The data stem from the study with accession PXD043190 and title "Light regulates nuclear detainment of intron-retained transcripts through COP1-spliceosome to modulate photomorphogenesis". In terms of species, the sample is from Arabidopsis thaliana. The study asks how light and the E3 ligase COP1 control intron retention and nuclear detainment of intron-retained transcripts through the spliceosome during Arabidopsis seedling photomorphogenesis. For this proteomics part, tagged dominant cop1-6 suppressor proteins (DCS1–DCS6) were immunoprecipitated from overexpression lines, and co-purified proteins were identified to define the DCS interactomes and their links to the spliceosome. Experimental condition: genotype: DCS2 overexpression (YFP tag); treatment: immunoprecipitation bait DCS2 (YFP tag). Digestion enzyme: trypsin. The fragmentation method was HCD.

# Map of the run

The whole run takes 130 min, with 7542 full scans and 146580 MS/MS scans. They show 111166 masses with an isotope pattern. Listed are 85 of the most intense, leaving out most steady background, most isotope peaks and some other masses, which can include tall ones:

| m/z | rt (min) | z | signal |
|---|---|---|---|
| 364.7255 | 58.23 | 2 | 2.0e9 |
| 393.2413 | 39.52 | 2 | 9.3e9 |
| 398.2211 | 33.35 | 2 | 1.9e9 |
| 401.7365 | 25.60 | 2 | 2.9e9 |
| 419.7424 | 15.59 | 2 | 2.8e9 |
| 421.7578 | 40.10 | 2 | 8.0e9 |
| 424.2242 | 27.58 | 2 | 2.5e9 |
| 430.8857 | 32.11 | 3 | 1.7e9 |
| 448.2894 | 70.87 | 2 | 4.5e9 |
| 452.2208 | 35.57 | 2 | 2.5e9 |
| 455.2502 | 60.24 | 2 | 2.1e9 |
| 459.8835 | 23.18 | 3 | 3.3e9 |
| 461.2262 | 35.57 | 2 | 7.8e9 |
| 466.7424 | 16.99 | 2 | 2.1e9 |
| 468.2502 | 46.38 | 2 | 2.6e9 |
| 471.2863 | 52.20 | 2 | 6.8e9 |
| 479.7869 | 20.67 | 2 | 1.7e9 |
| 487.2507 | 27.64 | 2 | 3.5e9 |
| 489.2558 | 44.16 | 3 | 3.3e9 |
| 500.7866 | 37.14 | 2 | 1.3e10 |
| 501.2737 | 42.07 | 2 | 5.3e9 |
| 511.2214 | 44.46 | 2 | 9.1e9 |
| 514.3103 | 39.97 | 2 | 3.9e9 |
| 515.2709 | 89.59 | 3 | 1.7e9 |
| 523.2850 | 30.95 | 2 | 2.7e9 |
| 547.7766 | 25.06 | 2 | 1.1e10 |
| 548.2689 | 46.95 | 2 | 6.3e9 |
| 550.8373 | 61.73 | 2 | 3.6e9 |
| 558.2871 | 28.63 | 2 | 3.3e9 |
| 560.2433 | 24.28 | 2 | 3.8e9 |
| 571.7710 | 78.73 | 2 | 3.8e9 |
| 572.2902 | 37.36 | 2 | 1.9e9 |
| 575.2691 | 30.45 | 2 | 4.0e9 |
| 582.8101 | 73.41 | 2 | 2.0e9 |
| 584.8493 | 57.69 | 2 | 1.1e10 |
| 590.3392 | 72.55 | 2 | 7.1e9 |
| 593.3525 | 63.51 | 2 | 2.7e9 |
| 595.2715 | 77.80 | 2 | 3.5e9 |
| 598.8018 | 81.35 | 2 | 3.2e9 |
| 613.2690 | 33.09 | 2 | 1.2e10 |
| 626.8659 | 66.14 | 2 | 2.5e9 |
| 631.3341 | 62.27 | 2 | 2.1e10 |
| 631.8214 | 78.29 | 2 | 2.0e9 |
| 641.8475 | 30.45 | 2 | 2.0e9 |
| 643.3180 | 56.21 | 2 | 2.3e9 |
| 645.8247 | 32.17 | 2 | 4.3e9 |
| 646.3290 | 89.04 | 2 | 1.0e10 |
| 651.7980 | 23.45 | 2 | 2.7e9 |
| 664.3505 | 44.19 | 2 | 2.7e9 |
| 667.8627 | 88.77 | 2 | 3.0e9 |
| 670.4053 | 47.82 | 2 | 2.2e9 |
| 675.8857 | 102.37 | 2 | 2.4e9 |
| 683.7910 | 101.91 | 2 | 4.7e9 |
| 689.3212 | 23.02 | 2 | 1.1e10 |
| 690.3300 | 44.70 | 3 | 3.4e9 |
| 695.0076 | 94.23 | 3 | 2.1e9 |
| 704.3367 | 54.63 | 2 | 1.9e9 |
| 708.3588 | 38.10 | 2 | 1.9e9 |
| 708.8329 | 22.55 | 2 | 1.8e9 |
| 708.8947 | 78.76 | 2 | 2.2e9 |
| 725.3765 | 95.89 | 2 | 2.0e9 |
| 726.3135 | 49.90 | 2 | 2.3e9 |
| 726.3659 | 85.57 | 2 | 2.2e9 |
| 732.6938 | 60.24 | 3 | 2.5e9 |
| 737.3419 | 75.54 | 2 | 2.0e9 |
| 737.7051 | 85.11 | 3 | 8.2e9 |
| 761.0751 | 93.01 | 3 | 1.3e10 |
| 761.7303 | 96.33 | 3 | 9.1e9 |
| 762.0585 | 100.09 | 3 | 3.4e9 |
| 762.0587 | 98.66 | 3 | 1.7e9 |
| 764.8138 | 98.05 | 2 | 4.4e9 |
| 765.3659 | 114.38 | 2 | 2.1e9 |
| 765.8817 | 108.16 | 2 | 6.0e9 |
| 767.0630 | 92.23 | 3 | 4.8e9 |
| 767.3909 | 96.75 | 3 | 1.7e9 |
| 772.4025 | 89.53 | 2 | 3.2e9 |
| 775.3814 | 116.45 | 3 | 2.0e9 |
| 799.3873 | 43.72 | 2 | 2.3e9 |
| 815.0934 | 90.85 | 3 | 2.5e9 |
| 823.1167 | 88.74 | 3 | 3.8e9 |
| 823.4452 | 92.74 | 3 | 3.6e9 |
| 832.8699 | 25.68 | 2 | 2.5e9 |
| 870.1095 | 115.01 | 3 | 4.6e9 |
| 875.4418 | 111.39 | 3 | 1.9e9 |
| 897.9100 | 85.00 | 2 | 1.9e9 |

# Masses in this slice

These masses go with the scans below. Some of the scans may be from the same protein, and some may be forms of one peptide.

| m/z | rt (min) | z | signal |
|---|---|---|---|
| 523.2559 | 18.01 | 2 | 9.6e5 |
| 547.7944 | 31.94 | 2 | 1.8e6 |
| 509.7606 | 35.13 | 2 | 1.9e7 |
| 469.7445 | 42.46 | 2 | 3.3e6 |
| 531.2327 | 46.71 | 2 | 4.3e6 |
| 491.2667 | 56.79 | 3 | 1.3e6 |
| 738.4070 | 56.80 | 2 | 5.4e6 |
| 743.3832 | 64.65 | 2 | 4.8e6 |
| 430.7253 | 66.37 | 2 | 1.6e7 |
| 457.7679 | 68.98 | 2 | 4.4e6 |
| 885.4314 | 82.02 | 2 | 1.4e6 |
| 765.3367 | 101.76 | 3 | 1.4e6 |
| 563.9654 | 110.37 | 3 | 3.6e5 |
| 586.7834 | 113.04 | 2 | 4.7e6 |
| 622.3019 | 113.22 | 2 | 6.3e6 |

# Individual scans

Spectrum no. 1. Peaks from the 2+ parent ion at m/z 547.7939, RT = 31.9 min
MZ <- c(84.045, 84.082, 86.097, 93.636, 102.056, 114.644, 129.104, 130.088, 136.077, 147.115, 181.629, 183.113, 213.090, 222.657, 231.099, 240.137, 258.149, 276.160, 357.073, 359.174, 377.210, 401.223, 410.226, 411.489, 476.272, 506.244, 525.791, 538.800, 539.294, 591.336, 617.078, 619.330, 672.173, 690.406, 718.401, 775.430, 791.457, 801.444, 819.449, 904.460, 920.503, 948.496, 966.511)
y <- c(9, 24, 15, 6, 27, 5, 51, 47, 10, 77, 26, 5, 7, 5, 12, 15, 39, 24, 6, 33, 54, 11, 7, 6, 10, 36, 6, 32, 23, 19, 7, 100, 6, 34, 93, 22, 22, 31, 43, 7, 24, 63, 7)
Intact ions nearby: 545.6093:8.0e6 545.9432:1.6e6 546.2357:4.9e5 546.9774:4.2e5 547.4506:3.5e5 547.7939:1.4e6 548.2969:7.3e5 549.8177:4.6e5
Peaks accounted for: 147.115 -> y1 +K, 276.160 -> y2 +E, 377.210 -> y3 +T, 359.174 -> b3 +RSD, 506.244 -> b4 +F, 619.330 -> b5 +L, 718.401 -> b6 +V, 819.449 -> b7 +T, 410.226 -> b7(2+), 948.496 -> b8 +E, 129.104 -> y1-H2O, 130.088 -> y1-NH3, 258.149 -> y2-H2O, 801.444 -> b7-H2O, 401.223 -> b7-H2O(2+), 591.336 -> a5, 690.406 -> a6, 791.457 -> a7, 920.503 -> a8, 538.800 -> precursor-H2O(2+), 539.294 -> precursor-NH3(2+), 213.090 -> internal TE-H2O, 231.099 -> internal TE, 84.045 -> imm(E-H2O), 84.082 -> imm(K-NH3), 86.097 -> imm(L/I), 102.056 -> imm(E)
Sequence: RSDFLVTEK (confidence 99%)
From: Serine/threonine-protein kinase STN8, chloroplastic (STN8, Q9LZV4)

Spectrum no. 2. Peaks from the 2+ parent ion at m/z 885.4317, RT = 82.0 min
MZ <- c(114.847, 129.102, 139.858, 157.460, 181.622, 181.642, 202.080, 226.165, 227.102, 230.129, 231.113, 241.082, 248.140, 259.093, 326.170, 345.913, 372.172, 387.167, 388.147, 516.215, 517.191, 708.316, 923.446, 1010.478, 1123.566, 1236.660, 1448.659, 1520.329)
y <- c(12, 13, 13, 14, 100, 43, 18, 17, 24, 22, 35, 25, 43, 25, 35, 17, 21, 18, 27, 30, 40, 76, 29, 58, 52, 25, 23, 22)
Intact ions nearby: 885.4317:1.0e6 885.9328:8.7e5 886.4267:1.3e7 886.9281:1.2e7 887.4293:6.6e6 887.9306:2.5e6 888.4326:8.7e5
Peaks accounted for: 708.316 -> y6, 923.446 -> y8 +SK, 1010.478 -> y9 +S, 1123.566 -> y10 +L, 1236.660 -> y11 +I, 387.167 -> b3-H2O, 388.147 -> b3-NH3, 516.215 -> b4-H2O, 517.191 -> b4-NH3, 248.140 -> a2, 202.080 -> internal NS, 227.102 -> internal PE, 241.082 -> internal EE-H2O, 259.093 -> internal EE, 326.170 -> internal PEV
Sequence: QFEEILSSKPEVNSY (confidence 90%)
From: Dienelactone hydrolase domain-containing protein (At3g23600, A0A654FBX6)

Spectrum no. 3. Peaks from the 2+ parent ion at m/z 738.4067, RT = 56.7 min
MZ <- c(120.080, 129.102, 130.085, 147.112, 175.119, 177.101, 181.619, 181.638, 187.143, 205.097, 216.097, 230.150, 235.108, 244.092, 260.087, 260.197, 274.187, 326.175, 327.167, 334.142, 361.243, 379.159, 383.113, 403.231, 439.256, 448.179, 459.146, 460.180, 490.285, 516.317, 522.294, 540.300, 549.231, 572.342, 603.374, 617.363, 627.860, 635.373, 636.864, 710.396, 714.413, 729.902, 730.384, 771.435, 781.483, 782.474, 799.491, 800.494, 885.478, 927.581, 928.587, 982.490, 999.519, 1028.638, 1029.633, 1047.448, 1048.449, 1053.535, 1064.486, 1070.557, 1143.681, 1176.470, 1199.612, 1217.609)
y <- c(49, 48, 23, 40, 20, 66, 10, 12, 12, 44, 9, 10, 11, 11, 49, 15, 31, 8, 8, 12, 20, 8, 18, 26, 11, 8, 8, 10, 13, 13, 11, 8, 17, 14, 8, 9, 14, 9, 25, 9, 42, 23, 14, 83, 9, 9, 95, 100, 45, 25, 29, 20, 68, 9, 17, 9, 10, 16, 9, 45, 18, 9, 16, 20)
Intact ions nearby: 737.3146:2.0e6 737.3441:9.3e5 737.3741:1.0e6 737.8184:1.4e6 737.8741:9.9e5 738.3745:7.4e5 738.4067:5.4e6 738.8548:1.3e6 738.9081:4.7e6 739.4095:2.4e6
Peaks accounted for: 147.112 -> y1 +K, 260.197 -> y2 +I, 361.243 -> y3 +T, 490.285 -> y4 +E, 603.374 -> y5 +L, 799.491 -> y7 +PV, 927.581 -> y8 +K, 1028.638 -> y9 +T, 205.097 -> b2 +GF, 334.142 -> b3 +E, 448.179 -> b4 +N, 549.231 -> b5 +T, 129.102 -> y1-H2O, 130.085 -> y1-NH3, 781.483 -> y7-H2O, 782.474 -> y7-NH3, 627.860 -> y11-NH3(2+), 1199.612 -> b11-NH3, 177.101 -> a2, 729.902 -> precursor-NH3(2+), 439.256 -> internal PVLE, 540.300 -> internal PVLET, 120.080 -> imm(F)
Sequence: GFENTKPVLETIK (confidence 99%)
From: Dienelactone hydrolase domain-containing protein (At3g23600, A0A654FBX6)

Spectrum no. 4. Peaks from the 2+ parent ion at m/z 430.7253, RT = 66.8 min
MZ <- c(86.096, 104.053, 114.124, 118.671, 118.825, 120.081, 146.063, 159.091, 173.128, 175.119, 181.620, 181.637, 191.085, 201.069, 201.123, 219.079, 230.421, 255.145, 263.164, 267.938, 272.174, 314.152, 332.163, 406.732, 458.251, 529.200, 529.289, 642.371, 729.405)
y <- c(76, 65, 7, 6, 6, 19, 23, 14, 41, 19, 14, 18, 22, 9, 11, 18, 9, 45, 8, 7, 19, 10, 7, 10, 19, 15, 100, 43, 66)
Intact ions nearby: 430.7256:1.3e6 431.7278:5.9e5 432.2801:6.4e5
Peaks accounted for: 175.119 -> y1 +R, 272.174 -> y2 +P, 458.251 -> y3 +W, 529.289 -> y4 +A, 642.371 -> y5 +I, 729.405 -> y6 +S, 219.079 -> b2 +MS, 332.163 -> b3 +I, 255.145 -> y2-NH3, 201.069 -> b2-H2O, 314.152 -> b3-H2O, 191.085 -> a2, 173.128 -> internal SI-CO, 201.123 -> internal SI, 86.096 -> imm(L/I), 104.053 -> imm(M), 159.091 -> imm(W)
Sequence: MSIAWPR (confidence 99%)
From: Beta-glucosidase 23 (BGLU23, Q9SR37)

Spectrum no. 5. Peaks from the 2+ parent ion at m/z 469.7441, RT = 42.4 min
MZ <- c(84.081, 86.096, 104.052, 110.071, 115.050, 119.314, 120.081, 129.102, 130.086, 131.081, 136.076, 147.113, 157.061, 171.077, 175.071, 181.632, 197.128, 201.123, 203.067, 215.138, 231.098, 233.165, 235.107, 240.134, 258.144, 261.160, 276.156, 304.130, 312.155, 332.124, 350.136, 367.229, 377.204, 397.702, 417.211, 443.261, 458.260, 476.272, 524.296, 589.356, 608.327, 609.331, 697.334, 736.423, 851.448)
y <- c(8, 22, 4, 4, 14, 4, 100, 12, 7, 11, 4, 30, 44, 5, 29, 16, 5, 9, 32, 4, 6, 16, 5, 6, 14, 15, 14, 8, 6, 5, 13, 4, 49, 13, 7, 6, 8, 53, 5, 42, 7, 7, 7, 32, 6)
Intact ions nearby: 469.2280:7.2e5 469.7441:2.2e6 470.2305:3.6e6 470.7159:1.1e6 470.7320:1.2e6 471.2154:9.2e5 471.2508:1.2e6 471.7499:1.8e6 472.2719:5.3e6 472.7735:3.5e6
Relative to scan 1, this peptide measures about 156.10 Da lighter. Shared peaks include scan 1's y1, y2 and y3. Moved by the same mass: that scan's b4 to 350.136 (b3 here).
Peaks accounted for: 147.113 -> y1 +K, 276.156 -> y2 +E, 377.204 -> y3 +T, 476.272 -> y4 +V, 589.356 -> y5 +L, 736.423 -> y6 +F, 851.448 -> y7 +D, 203.067 -> b2 +SD, 350.136 -> b3 +F, 129.102 -> y1-H2O, 130.086 -> y1-NH3, 258.144 -> y2-H2O, 458.260 -> y4-H2O, 332.124 -> b3-H2O, 175.071 -> a2, 201.123 -> internal VT, 231.098 -> internal TE, 233.165 -> internal FL-CO, 261.160 -> internal FL, 84.081 -> imm(K-NH3), 86.096 -> imm(L/I), 120.081 -> imm(F)
Sequence: SDFLVTEK (confidence 99%)
From: Serine/threonine-protein kinase STN8, chloroplastic (STN8, Q9LZV4)

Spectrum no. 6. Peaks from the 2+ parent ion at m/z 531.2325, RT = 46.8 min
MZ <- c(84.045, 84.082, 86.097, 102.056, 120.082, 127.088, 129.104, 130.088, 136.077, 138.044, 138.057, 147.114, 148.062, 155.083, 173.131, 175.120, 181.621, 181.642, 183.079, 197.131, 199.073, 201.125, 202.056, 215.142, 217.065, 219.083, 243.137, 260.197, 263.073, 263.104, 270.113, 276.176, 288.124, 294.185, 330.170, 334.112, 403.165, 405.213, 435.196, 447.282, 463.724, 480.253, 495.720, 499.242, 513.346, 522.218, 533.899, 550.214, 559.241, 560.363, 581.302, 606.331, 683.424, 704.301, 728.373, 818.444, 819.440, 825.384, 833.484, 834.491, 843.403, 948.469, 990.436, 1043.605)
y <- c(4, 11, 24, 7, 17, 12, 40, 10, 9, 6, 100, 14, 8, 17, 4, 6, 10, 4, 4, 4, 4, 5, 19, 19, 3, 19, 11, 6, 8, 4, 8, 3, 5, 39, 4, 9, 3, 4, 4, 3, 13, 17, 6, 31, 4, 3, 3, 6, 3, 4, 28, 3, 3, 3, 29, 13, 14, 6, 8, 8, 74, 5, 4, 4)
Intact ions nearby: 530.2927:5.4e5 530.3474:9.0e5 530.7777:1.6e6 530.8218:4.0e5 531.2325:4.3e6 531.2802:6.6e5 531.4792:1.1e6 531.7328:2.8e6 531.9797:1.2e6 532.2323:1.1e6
Peaks accounted for: 147.114 -> y1 +K, 294.185 -> y2 +F, 480.253 -> y4 +GE, 581.302 -> y5 +T, 728.373 -> y6 +F, 843.403 -> y7 +D, 990.436 -> y8 +M(+15.99), 495.720 -> y8(2+), 219.083 -> b2 +AM(+15.99), 334.112 -> b3 +D, 129.104 -> y1-H2O, 130.088 -> y1-NH3, 276.176 -> y2-H2O, 825.384 -> y7-H2O, 463.724 -> y8-CH4SO(2+), 155.083 -> b2-CH4SO, 270.113 -> b3-CH4SO, 704.301 -> b7-CH4SO, 499.242 -> precursor-CH4SO(2+), 288.124 -> internal TGE, 435.196 -> internal FTGE, 84.045 -> imm(E-H2O), 84.082 -> imm(K-NH3), 102.056 -> imm(E), 120.082 -> imm(F)
Sequence: AM(+15.99)DFTGEFK (confidence 99%)
From: Serine/threonine-protein kinase STN8, chloroplastic (STN8, Q9LZV4)

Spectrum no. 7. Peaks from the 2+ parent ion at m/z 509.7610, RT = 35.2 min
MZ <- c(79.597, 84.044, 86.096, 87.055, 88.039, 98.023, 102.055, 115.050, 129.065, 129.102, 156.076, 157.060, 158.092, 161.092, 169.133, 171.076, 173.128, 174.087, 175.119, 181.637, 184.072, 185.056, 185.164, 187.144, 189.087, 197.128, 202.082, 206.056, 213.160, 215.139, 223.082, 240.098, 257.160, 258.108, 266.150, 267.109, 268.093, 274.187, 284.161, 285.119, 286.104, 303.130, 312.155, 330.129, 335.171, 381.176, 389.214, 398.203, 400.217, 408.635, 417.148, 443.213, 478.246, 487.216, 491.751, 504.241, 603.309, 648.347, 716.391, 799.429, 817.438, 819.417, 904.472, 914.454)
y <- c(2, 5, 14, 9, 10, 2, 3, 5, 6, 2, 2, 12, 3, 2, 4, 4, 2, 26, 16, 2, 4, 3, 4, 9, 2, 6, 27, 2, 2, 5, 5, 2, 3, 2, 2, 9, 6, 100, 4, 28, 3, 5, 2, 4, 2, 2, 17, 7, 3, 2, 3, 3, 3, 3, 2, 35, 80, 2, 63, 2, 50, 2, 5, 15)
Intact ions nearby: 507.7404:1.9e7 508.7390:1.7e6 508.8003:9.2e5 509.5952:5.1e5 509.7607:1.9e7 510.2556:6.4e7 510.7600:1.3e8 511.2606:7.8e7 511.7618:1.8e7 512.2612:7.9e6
Peaks accounted for: 175.119 -> y1 +R, 274.187 -> y2 +V, 389.214 -> y3 +D, 504.241 -> y4 +D, 603.309 -> y5 +V, 716.391 -> y6 +L, 817.438 -> y7 +T, 904.472 -> y8 +S, 202.082 -> b2 +NS, 303.130 -> b3 +T, 158.092 -> y1-NH3, 257.160 -> y2-NH3, 487.216 -> y4-NH3, 799.429 -> y7-H2O, 400.217 -> y7-H2O(2+), 184.072 -> b2-H2O, 185.056 -> b2-NH3, 285.119 -> b3-H2O, 286.104 -> b3-NH3, 398.203 -> b4-H2O, 87.055 -> a1, 174.087 -> a2, 161.092 -> internal ST-CO, 171.076 -> internal ST-H2O, 185.164 -> internal LV-CO, 187.144 -> internal TL-CO, 189.087 -> internal ST, 197.128 -> internal TL-H2O, 213.160 -> internal LV, 215.139 -> internal TL, 330.129 -> internal VDD, 443.213 -> internal LVDD, 86.096 -> imm(L/I), 88.039 -> imm(D)
Sequence: NSTLVDDVR (confidence 99%)
From: Serine/threonine-protein kinase STN8, chloroplastic (STN8, Q9LZV4)

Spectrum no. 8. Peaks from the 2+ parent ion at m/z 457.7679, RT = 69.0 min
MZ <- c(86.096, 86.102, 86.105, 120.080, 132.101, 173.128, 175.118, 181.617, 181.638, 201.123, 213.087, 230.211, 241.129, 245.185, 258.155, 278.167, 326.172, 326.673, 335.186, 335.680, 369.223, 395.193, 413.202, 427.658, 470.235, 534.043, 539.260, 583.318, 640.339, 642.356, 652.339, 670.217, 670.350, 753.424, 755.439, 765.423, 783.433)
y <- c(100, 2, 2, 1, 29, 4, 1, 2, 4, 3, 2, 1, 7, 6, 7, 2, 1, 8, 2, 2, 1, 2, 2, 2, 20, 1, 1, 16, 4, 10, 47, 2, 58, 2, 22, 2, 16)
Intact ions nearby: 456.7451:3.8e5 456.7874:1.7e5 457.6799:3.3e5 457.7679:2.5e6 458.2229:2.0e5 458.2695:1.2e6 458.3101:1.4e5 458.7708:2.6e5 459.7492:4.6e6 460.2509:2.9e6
Peaks accounted for: 132.101 -> y1 +L, 245.185 -> y2 +I, 258.155 -> b2 +TR, 470.235 -> b4 +PD, 583.318 -> b5 +L, 670.350 -> b6 +S, 335.680 -> b6(2+), 783.433 -> b7 +I, 241.129 -> b2-NH3, 652.339 -> b6-H2O, 326.673 -> b6-H2O(2+), 765.423 -> b7-H2O, 642.356 -> a6, 755.439 -> a7, 173.128 -> internal LS-CO, 201.123 -> internal LS, 213.087 -> internal PD, 326.172 -> internal PDL, 413.202 -> internal PDLS, 86.096 -> imm(L/I)
Sequence: TRPDLSIL (confidence 98%)
From: Serine/threonine-protein kinase STN8, chloroplastic (STN8, Q9LZV4)

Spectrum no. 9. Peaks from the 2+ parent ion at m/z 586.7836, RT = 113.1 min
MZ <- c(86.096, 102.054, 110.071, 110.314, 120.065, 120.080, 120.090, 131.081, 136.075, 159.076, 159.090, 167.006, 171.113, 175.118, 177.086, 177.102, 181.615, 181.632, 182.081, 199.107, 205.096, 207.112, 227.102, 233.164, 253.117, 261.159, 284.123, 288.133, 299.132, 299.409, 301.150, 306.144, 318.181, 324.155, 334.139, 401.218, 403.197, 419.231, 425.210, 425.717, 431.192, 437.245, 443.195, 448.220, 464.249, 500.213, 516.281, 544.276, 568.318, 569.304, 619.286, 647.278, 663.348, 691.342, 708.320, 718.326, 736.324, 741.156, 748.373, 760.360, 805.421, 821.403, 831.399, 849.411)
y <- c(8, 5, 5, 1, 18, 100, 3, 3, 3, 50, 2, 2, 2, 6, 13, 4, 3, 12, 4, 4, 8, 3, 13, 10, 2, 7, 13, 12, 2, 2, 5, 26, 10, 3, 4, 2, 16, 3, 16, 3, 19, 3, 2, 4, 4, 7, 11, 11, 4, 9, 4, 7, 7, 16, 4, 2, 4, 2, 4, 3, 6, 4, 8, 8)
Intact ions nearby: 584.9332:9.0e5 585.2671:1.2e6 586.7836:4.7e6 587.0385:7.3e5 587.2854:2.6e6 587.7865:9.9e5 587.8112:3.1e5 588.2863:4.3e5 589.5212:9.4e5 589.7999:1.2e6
Peaks accounted for: 120.065 -> y1 +T, 177.086 -> y2 +G, 324.155 -> y3 +F, 159.076 -> b2 +AS, 306.144 -> b3 +F, 403.197 -> b4 +P, 736.324 -> b7 +EGF, 849.411 -> b8 +L, 102.054 -> y1-H2O, 419.231 -> y4-H2O, 288.133 -> b3-H2O, 718.326 -> b7-H2O, 831.399 -> b8-H2O, 131.081 -> a2, 177.102 -> internal GF-CO, 199.107 -> internal PE-CO, 205.096 -> internal GF, 227.102 -> internal PE, 233.164 -> internal FL-CO, 261.159 -> internal FL, 284.123 -> internal PEG, 318.181 -> internal GFL, 334.139 -> internal EGF, 431.192 -> internal FPEG, 544.276 -> internal PEGFL, 691.342 -> internal PEGFLF, 86.096 -> imm(L/I), 120.080 -> imm(F)
Sequence: ASFPEGFLFGT (confidence 99%)
From: Beta-glucosidase 23 (BGLU23, Q9SR37)

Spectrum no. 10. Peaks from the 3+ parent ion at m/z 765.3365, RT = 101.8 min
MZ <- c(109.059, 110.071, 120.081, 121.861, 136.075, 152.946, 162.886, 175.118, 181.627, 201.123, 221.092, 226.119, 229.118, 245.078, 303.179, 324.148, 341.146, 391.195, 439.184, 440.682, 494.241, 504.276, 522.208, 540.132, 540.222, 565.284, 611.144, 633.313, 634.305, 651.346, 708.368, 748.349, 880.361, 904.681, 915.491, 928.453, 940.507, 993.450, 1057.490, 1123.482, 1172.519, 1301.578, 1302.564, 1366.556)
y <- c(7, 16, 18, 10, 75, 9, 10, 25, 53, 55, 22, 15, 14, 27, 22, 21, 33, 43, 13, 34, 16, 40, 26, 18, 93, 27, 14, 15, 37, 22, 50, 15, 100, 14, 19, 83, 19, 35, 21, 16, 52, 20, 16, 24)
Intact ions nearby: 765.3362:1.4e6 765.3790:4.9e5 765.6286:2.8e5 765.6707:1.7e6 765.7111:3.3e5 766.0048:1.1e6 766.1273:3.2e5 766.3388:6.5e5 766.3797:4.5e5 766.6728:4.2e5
Peaks accounted for: 175.118 -> y1 +R, 391.195 -> y3 +SE, 504.276 -> y4 +L, 651.346 -> y5 +F, 708.368 -> y6 +G, 928.453 -> y8 +YG, 1057.490 -> y9 +E, 1172.519 -> y10 +D, 1301.578 -> y11 +E, 324.148 -> b2 +HW, 540.222 -> b4 +DT, 880.361 -> b7 +PQD, 440.682 -> b7(2+), 993.450 -> b8 +L, 1366.556 -> b11 +EDE, 522.208 -> b4-H2O, 201.123 -> internal LS, 221.092 -> internal YG, 226.119 -> internal PQ, 229.118 -> internal DL, 245.078 -> internal ED, 341.146 -> internal PQD, 110.071 -> imm(H), 120.081 -> imm(F), 136.075 -> imm(Y)
Sequence: HWDTPQDLEDEYGGFLSER (confidence 99%)
From: Beta-glucosidase 23 (BGLU23, Q9SR37)

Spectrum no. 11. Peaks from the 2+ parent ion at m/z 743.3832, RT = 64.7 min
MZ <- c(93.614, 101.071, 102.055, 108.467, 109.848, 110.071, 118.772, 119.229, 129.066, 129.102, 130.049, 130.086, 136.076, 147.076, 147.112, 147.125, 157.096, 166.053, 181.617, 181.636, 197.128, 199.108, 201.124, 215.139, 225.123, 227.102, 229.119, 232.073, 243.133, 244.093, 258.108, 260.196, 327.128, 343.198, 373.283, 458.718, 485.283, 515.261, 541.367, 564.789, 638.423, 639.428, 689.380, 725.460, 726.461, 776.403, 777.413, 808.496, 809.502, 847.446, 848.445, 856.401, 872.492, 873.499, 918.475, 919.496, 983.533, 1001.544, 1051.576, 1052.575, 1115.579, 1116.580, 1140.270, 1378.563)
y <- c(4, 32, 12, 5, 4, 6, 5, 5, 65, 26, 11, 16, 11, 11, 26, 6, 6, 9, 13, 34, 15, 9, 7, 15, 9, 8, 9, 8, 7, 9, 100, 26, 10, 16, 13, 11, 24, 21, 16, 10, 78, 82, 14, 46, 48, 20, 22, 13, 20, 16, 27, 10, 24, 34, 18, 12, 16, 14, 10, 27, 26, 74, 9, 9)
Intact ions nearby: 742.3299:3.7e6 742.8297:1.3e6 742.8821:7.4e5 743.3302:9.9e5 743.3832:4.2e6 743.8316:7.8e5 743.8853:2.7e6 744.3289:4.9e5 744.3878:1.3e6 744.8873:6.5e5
Peaks accounted for: 147.112 -> y1 +K, 260.196 -> y2 +L, 373.283 -> y3 +L, 541.367 -> y5 +PA, 638.423 -> y6 +P, 725.460 -> y7 +S, 872.492 -> y8 +M(+15.99), 1115.579 -> y10 +DQ, 129.066 -> b2 +GA, 258.108 -> b3 +E, 129.102 -> y1-H2O, 130.086 -> y1-NH3, 808.496 -> y8-CH4SO, 983.533 -> y9-NH3, 1051.576 -> y10-CH4SO, 101.071 -> a2, 102.055 -> imm(E)
Sequence: GAEIDQM(+15.99)SPPALLK (confidence 99%)
From: Dienelactone hydrolase domain-containing protein (At3g23600, A0A654FBX6)

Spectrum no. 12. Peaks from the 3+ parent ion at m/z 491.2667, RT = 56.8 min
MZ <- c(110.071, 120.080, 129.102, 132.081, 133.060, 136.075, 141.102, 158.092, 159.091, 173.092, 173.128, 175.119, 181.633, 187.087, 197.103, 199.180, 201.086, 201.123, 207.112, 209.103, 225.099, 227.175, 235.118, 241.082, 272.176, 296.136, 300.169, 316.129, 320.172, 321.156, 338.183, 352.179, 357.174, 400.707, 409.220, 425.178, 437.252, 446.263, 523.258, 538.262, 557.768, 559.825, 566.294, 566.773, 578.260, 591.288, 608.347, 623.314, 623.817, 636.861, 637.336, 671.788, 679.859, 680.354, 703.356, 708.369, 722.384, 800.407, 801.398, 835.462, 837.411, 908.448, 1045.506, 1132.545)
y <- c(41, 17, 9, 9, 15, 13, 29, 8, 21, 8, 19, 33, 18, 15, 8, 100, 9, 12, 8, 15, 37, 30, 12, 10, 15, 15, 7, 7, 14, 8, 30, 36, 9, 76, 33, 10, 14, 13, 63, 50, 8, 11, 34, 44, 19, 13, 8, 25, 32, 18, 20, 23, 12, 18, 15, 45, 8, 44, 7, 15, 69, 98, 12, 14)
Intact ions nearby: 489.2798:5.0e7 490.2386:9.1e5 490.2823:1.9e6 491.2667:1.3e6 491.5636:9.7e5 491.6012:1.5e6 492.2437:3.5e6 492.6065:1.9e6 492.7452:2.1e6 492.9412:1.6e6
Peaks accounted for: 175.119 -> y1 +R, 338.183 -> y2 +Y, 409.220 -> y3 +A, 538.262 -> y4 +E, 637.336 -> y5 +V, 708.369 -> y6 +A, 837.411 -> y7 +E, 908.448 -> y8 +A, 1045.506 -> y9 +H, 523.258 -> y9(2+), 1132.545 -> y10 +S, 566.773 -> y10(2+), 623.314 -> y11(2+) +I, 679.859 -> y12(2+) +L, 227.175 -> b2 +LL, 835.462 -> b8, 158.092 -> y1-NH3, 320.172 -> y2-H2O, 321.156 -> y2-NH3, 557.768 -> y10-H2O(2+), 199.180 -> a2, 173.092 -> internal AE-CO, 173.128 -> internal IS-CO, 197.103 -> internal SH-CO, 201.086 -> internal AE, 201.123 -> internal IS, 209.103 -> internal HA, 225.099 -> internal SH, 296.136 -> internal SHA, 425.178 -> internal SHAE, 110.071 -> imm(H), 136.075 -> imm(Y), 623.817 -> y11(2+) M+1, 680.354 -> y12(2+) M+1
Sequence: LLISHAEAVEAYR (confidence 99%)
From: Beta-glucosidase 23 (BGLU23, Q9SR37)

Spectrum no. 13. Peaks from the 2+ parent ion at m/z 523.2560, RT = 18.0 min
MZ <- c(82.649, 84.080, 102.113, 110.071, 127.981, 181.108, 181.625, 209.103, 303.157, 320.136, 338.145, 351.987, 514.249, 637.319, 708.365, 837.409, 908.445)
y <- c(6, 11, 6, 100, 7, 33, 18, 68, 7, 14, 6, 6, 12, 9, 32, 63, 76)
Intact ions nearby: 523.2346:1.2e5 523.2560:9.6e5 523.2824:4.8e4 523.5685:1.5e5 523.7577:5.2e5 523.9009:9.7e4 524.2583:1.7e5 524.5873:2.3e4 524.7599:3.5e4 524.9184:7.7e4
Compared with scan 12, the neutral mass is about 426.28 Da lighter. Recurring here: scan 12's y6, y7 and y8.
Peaks accounted for: 708.365 -> y6, 837.409 -> y7 +E, 908.445 -> y8 +A, 209.103 -> b2 +HA, 338.145 -> b3 +E, 320.136 -> b3-H2O, 181.108 -> a2, 514.249 -> precursor-H2O(2+), 110.071 -> imm(H)
Sequence: HAEAVEAYR (confidence 99%)
From: Beta-glucosidase 23 (BGLU23, Q9SR37)

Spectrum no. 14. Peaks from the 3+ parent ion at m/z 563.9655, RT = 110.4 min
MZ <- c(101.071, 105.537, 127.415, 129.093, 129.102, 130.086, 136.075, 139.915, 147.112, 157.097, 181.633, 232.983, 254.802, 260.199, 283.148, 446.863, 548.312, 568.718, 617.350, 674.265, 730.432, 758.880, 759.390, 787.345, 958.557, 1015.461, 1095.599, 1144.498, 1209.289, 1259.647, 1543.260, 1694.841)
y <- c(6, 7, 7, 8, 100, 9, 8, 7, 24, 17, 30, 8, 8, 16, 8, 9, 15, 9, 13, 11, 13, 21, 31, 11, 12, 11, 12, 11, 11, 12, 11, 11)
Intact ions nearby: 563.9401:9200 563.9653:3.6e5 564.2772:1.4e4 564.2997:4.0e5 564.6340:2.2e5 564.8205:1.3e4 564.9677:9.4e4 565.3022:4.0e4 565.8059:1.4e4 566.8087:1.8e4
Peaks accounted for: 147.112 -> y1 +K, 260.199 -> y2 +I, 617.350 -> y5 +DEL, 730.432 -> y6 +I, 958.557 -> y8 +DL, 1095.599 -> y9 +H, 548.312 -> y9(2+), 157.097 -> b2 +GV, 130.086 -> y1-NH3, 758.880 -> y12-NH3(2+), 129.102 -> a2, 101.071 -> imm(Q), 136.075 -> imm(Y)
Sequence: GVQFYHDLIDELIK (confidence 95%)
From: Beta-glucosidase 23 (BGLU23, Q9SR37) (or a close relative)

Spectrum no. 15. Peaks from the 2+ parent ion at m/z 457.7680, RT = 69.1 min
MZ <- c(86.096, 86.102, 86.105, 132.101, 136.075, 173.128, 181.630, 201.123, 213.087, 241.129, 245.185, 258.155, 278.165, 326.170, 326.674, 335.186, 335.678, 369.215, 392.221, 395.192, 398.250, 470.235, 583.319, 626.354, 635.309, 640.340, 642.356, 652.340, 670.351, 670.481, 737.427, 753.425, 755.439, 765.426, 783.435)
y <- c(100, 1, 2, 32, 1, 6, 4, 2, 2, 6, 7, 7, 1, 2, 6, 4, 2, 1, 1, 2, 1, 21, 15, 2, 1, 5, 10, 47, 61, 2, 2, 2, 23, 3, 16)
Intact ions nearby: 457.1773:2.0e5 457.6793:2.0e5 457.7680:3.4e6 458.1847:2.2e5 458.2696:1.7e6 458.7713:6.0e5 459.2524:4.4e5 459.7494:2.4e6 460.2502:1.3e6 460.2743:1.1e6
Same precursor as scan 8 and at about the same time. Shared peaks include scan 8's b2, b4, b5, b6, b6(2+), b7, y1 and y2.
Peaks accounted for: 132.101 -> y1 +L, 245.185 -> y2 +I, 258.155 -> b2 +TR, 470.235 -> b4 +PD, 583.319 -> b5 +L, 670.351 -> b6 +S, 335.678 -> b6(2+), 783.435 -> b7 +I, 392.221 -> b7(2+), 241.129 -> b2-NH3, 652.340 -> b6-H2O, 326.674 -> b6-H2O(2+), 765.426 -> b7-H2O, 642.356 -> a6, 755.439 -> a7, 173.128 -> internal LS-CO, 201.123 -> internal LS, 213.087 -> internal PD, 326.170 -> internal PDL, 86.096 -> imm(L/I)
Sequence: TRPDLSIL (confidence 98%)
From: Serine/threonine-protein kinase STN8, chloroplastic (STN8, Q9LZV4)

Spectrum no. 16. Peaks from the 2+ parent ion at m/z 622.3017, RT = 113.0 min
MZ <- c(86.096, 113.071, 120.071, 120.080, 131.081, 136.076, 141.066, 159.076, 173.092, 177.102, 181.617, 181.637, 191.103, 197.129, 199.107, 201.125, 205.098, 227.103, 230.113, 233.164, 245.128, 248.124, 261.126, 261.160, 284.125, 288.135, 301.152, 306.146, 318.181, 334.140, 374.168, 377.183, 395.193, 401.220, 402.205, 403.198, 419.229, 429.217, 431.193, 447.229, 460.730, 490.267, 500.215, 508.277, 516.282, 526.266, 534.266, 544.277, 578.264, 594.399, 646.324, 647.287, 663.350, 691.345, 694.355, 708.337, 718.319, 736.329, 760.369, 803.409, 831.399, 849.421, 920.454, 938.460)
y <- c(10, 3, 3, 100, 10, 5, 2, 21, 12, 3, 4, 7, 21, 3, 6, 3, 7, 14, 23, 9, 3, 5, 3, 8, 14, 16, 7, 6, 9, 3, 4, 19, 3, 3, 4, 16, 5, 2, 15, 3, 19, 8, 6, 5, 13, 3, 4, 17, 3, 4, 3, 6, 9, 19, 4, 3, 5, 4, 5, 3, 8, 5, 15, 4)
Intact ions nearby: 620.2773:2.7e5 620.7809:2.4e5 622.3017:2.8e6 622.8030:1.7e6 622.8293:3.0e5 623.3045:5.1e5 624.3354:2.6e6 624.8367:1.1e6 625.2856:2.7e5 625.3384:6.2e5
Against scan 9, the neutral mass is about 71.04 Da heavier. The peaks in common include that scan's b2, b3, b4, b7 and b8. Shifted by that mass: scan 9's y1 to 191.103 (y2 here), y2 to 248.124 (y3 here), y3 to 395.193 (y4 here).
Peaks accounted for: 191.103 -> y2 +TA, 248.124 -> y3 +G, 395.193 -> y4 +F, 508.277 -> y5 +L, 938.460 -> y9, 159.076 -> b2 +AS, 306.146 -> b3 +F, 403.198 -> b4 +P, 736.329 -> b7 +EGF, 849.421 -> b8 +L, 173.092 -> y2-H2O, 230.113 -> y3-H2O, 377.183 -> y4-H2O, 490.267 -> y5-H2O, 694.355 -> y7-H2O, 920.454 -> y9-H2O, 141.066 -> b2-H2O, 288.135 -> b3-H2O, 718.319 -> b7-H2O, 831.399 -> b8-H2O, 131.081 -> a2, 708.337 -> a7, 177.102 -> internal GF-CO, 199.107 -> internal PE-CO, 205.098 -> internal GF, 227.103 -> internal PE, 233.164 -> internal FL-CO, 245.128 -> internal FP, 261.160 -> internal FL, 284.125 -> internal PEG, 318.181 -> internal GFL, 334.140 -> internal EGF, 374.168 -> internal FPE, 419.229 -> internal LFGT, 431.193 -> internal FPEG, 544.277 -> internal PEGFL, 691.345 -> internal PEGFLF, 86.096 -> imm(L/I), 120.080 -> imm(F)
Sequence: ASFPEGFLFGTA (confidence 99%)
From: Beta-glucosidase 23 (BGLU23, Q9SR37)

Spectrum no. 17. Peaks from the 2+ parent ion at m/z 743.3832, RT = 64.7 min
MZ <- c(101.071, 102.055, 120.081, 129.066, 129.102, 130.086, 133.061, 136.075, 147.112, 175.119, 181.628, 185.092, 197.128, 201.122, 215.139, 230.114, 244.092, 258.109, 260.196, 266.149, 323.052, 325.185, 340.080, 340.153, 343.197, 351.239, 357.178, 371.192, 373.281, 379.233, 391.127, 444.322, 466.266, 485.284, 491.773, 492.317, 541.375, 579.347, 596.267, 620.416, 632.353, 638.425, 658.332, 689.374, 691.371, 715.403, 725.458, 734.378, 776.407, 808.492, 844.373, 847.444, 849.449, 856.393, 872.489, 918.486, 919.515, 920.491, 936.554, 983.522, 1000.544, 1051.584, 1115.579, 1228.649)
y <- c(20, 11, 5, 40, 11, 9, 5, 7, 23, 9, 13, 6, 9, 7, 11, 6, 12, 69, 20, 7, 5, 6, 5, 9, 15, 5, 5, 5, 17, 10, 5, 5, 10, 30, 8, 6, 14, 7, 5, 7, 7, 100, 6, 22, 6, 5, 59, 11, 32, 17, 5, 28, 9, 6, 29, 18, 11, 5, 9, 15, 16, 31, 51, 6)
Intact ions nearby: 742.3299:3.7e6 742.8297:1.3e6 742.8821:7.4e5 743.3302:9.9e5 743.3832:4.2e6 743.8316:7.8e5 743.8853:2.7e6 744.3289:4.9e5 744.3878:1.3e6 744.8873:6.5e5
Same precursor as scan 11 and at about the same time. The peaks in common include that scan's y1, y2, y3, y5, y6, y7, y8 and y10.
Peaks accounted for: 147.112 -> y1 +K, 260.196 -> y2 +L, 373.281 -> y3 +L, 444.322 -> y4 +A, 541.375 -> y5 +P, 638.425 -> y6 +P, 725.458 -> y7 +S, 872.489 -> y8 +M(+15.99), 1000.544 -> y9 +Q, 1115.579 -> y10 +D, 1228.649 -> y11 +I, 129.066 -> b2 +GA, 258.109 -> b3 +E, 371.192 -> b4 +I, 129.102 -> y1-H2O, 130.086 -> y1-NH3, 808.492 -> y8-CH4SO, 936.554 -> y9-CH4SO, 983.522 -> y9-NH3, 491.773 -> y9-H2O(2+), 1051.584 -> y10-CH4SO, 596.267 -> b6-H2O, 101.071 -> a2, 230.114 -> a3, 343.197 -> a4, 734.378 -> precursor-H2O(2+), 185.092 -> internal SP, 244.092 -> internal DQ, 266.149 -> internal PPA, 357.178 -> internal IDQ, 379.233 -> internal PPAL, 391.127 -> internal DQM(+15.99), 492.317 -> internal PPALL, 102.055 -> imm(E)
Sequence: GAEIDQM(+15.99)SPPALLK (confidence 99%)
From: Dienelactone hydrolase domain-containing protein (At3g23600, A0A654FBX6)

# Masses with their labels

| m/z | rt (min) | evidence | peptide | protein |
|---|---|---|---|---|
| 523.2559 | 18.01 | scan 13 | HAEAVEAYR | BGLU23 |
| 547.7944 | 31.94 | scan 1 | RSDFLVTEK | STN8 |
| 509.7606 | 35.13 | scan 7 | NSTLVDDVR | STN8 |
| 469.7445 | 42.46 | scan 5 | SDFLVTEK | STN8 |
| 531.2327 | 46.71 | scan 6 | AM(+15.99)DFTGEFK | STN8 |
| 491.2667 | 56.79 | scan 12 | LLISHAEAVEAYR | BGLU23 |
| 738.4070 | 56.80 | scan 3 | GFENTKPVLETIK | Dienelactone hydrolase domain-containing protein (A0A654FBX6) |
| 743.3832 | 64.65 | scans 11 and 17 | GAEIDQM(+15.99)SPPALLK | Dienelactone hydrolase domain-containing protein (A0A654FBX6) |
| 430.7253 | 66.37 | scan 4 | MSIAWPR | BGLU23 |
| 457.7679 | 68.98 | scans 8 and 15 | TRPDLSIL | STN8 |
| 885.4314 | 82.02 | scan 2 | QFEEILSSKPEVNSY | Dienelactone hydrolase domain-containing protein (A0A654FBX6) |
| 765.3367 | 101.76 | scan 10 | HWDTPQDLEDEYGGFLSER | BGLU23 |
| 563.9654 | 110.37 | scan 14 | GVQFYHDLIDELIK | BGLU23 (or a close relative) |
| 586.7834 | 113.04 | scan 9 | ASFPEGFLFGT | BGLU23 |
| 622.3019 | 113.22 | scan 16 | ASFPEGFLFGTA | BGLU23 |

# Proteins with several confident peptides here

- Scans 1, 5, 6, 7, 8 and 15: 5 peptides of Serine/threonine-protein kinase STN8, chloroplastic (STN8, Q9LZV4). These scans cover residues 130-138, 156-164, 172-180 and 433-440 of its 495 residues.
- Scans 2, 3, 11 and 17: 3 peptides of Dienelactone hydrolase domain-containing protein (At3g23600, A0A654FBX6). These scans cover residues 102-114 and 169-197 of its 239 residues.
- Scans 4, 9, 10, 12, 13, 14 and 16: 7 peptides of Beta-glucosidase 23 (BGLU23, Q9SR37). These scans cover residues 38-49, 112-118, 133-146, 157-175 and 246-258 of its 524 residues. 1 of the peptides could also come from a close relative.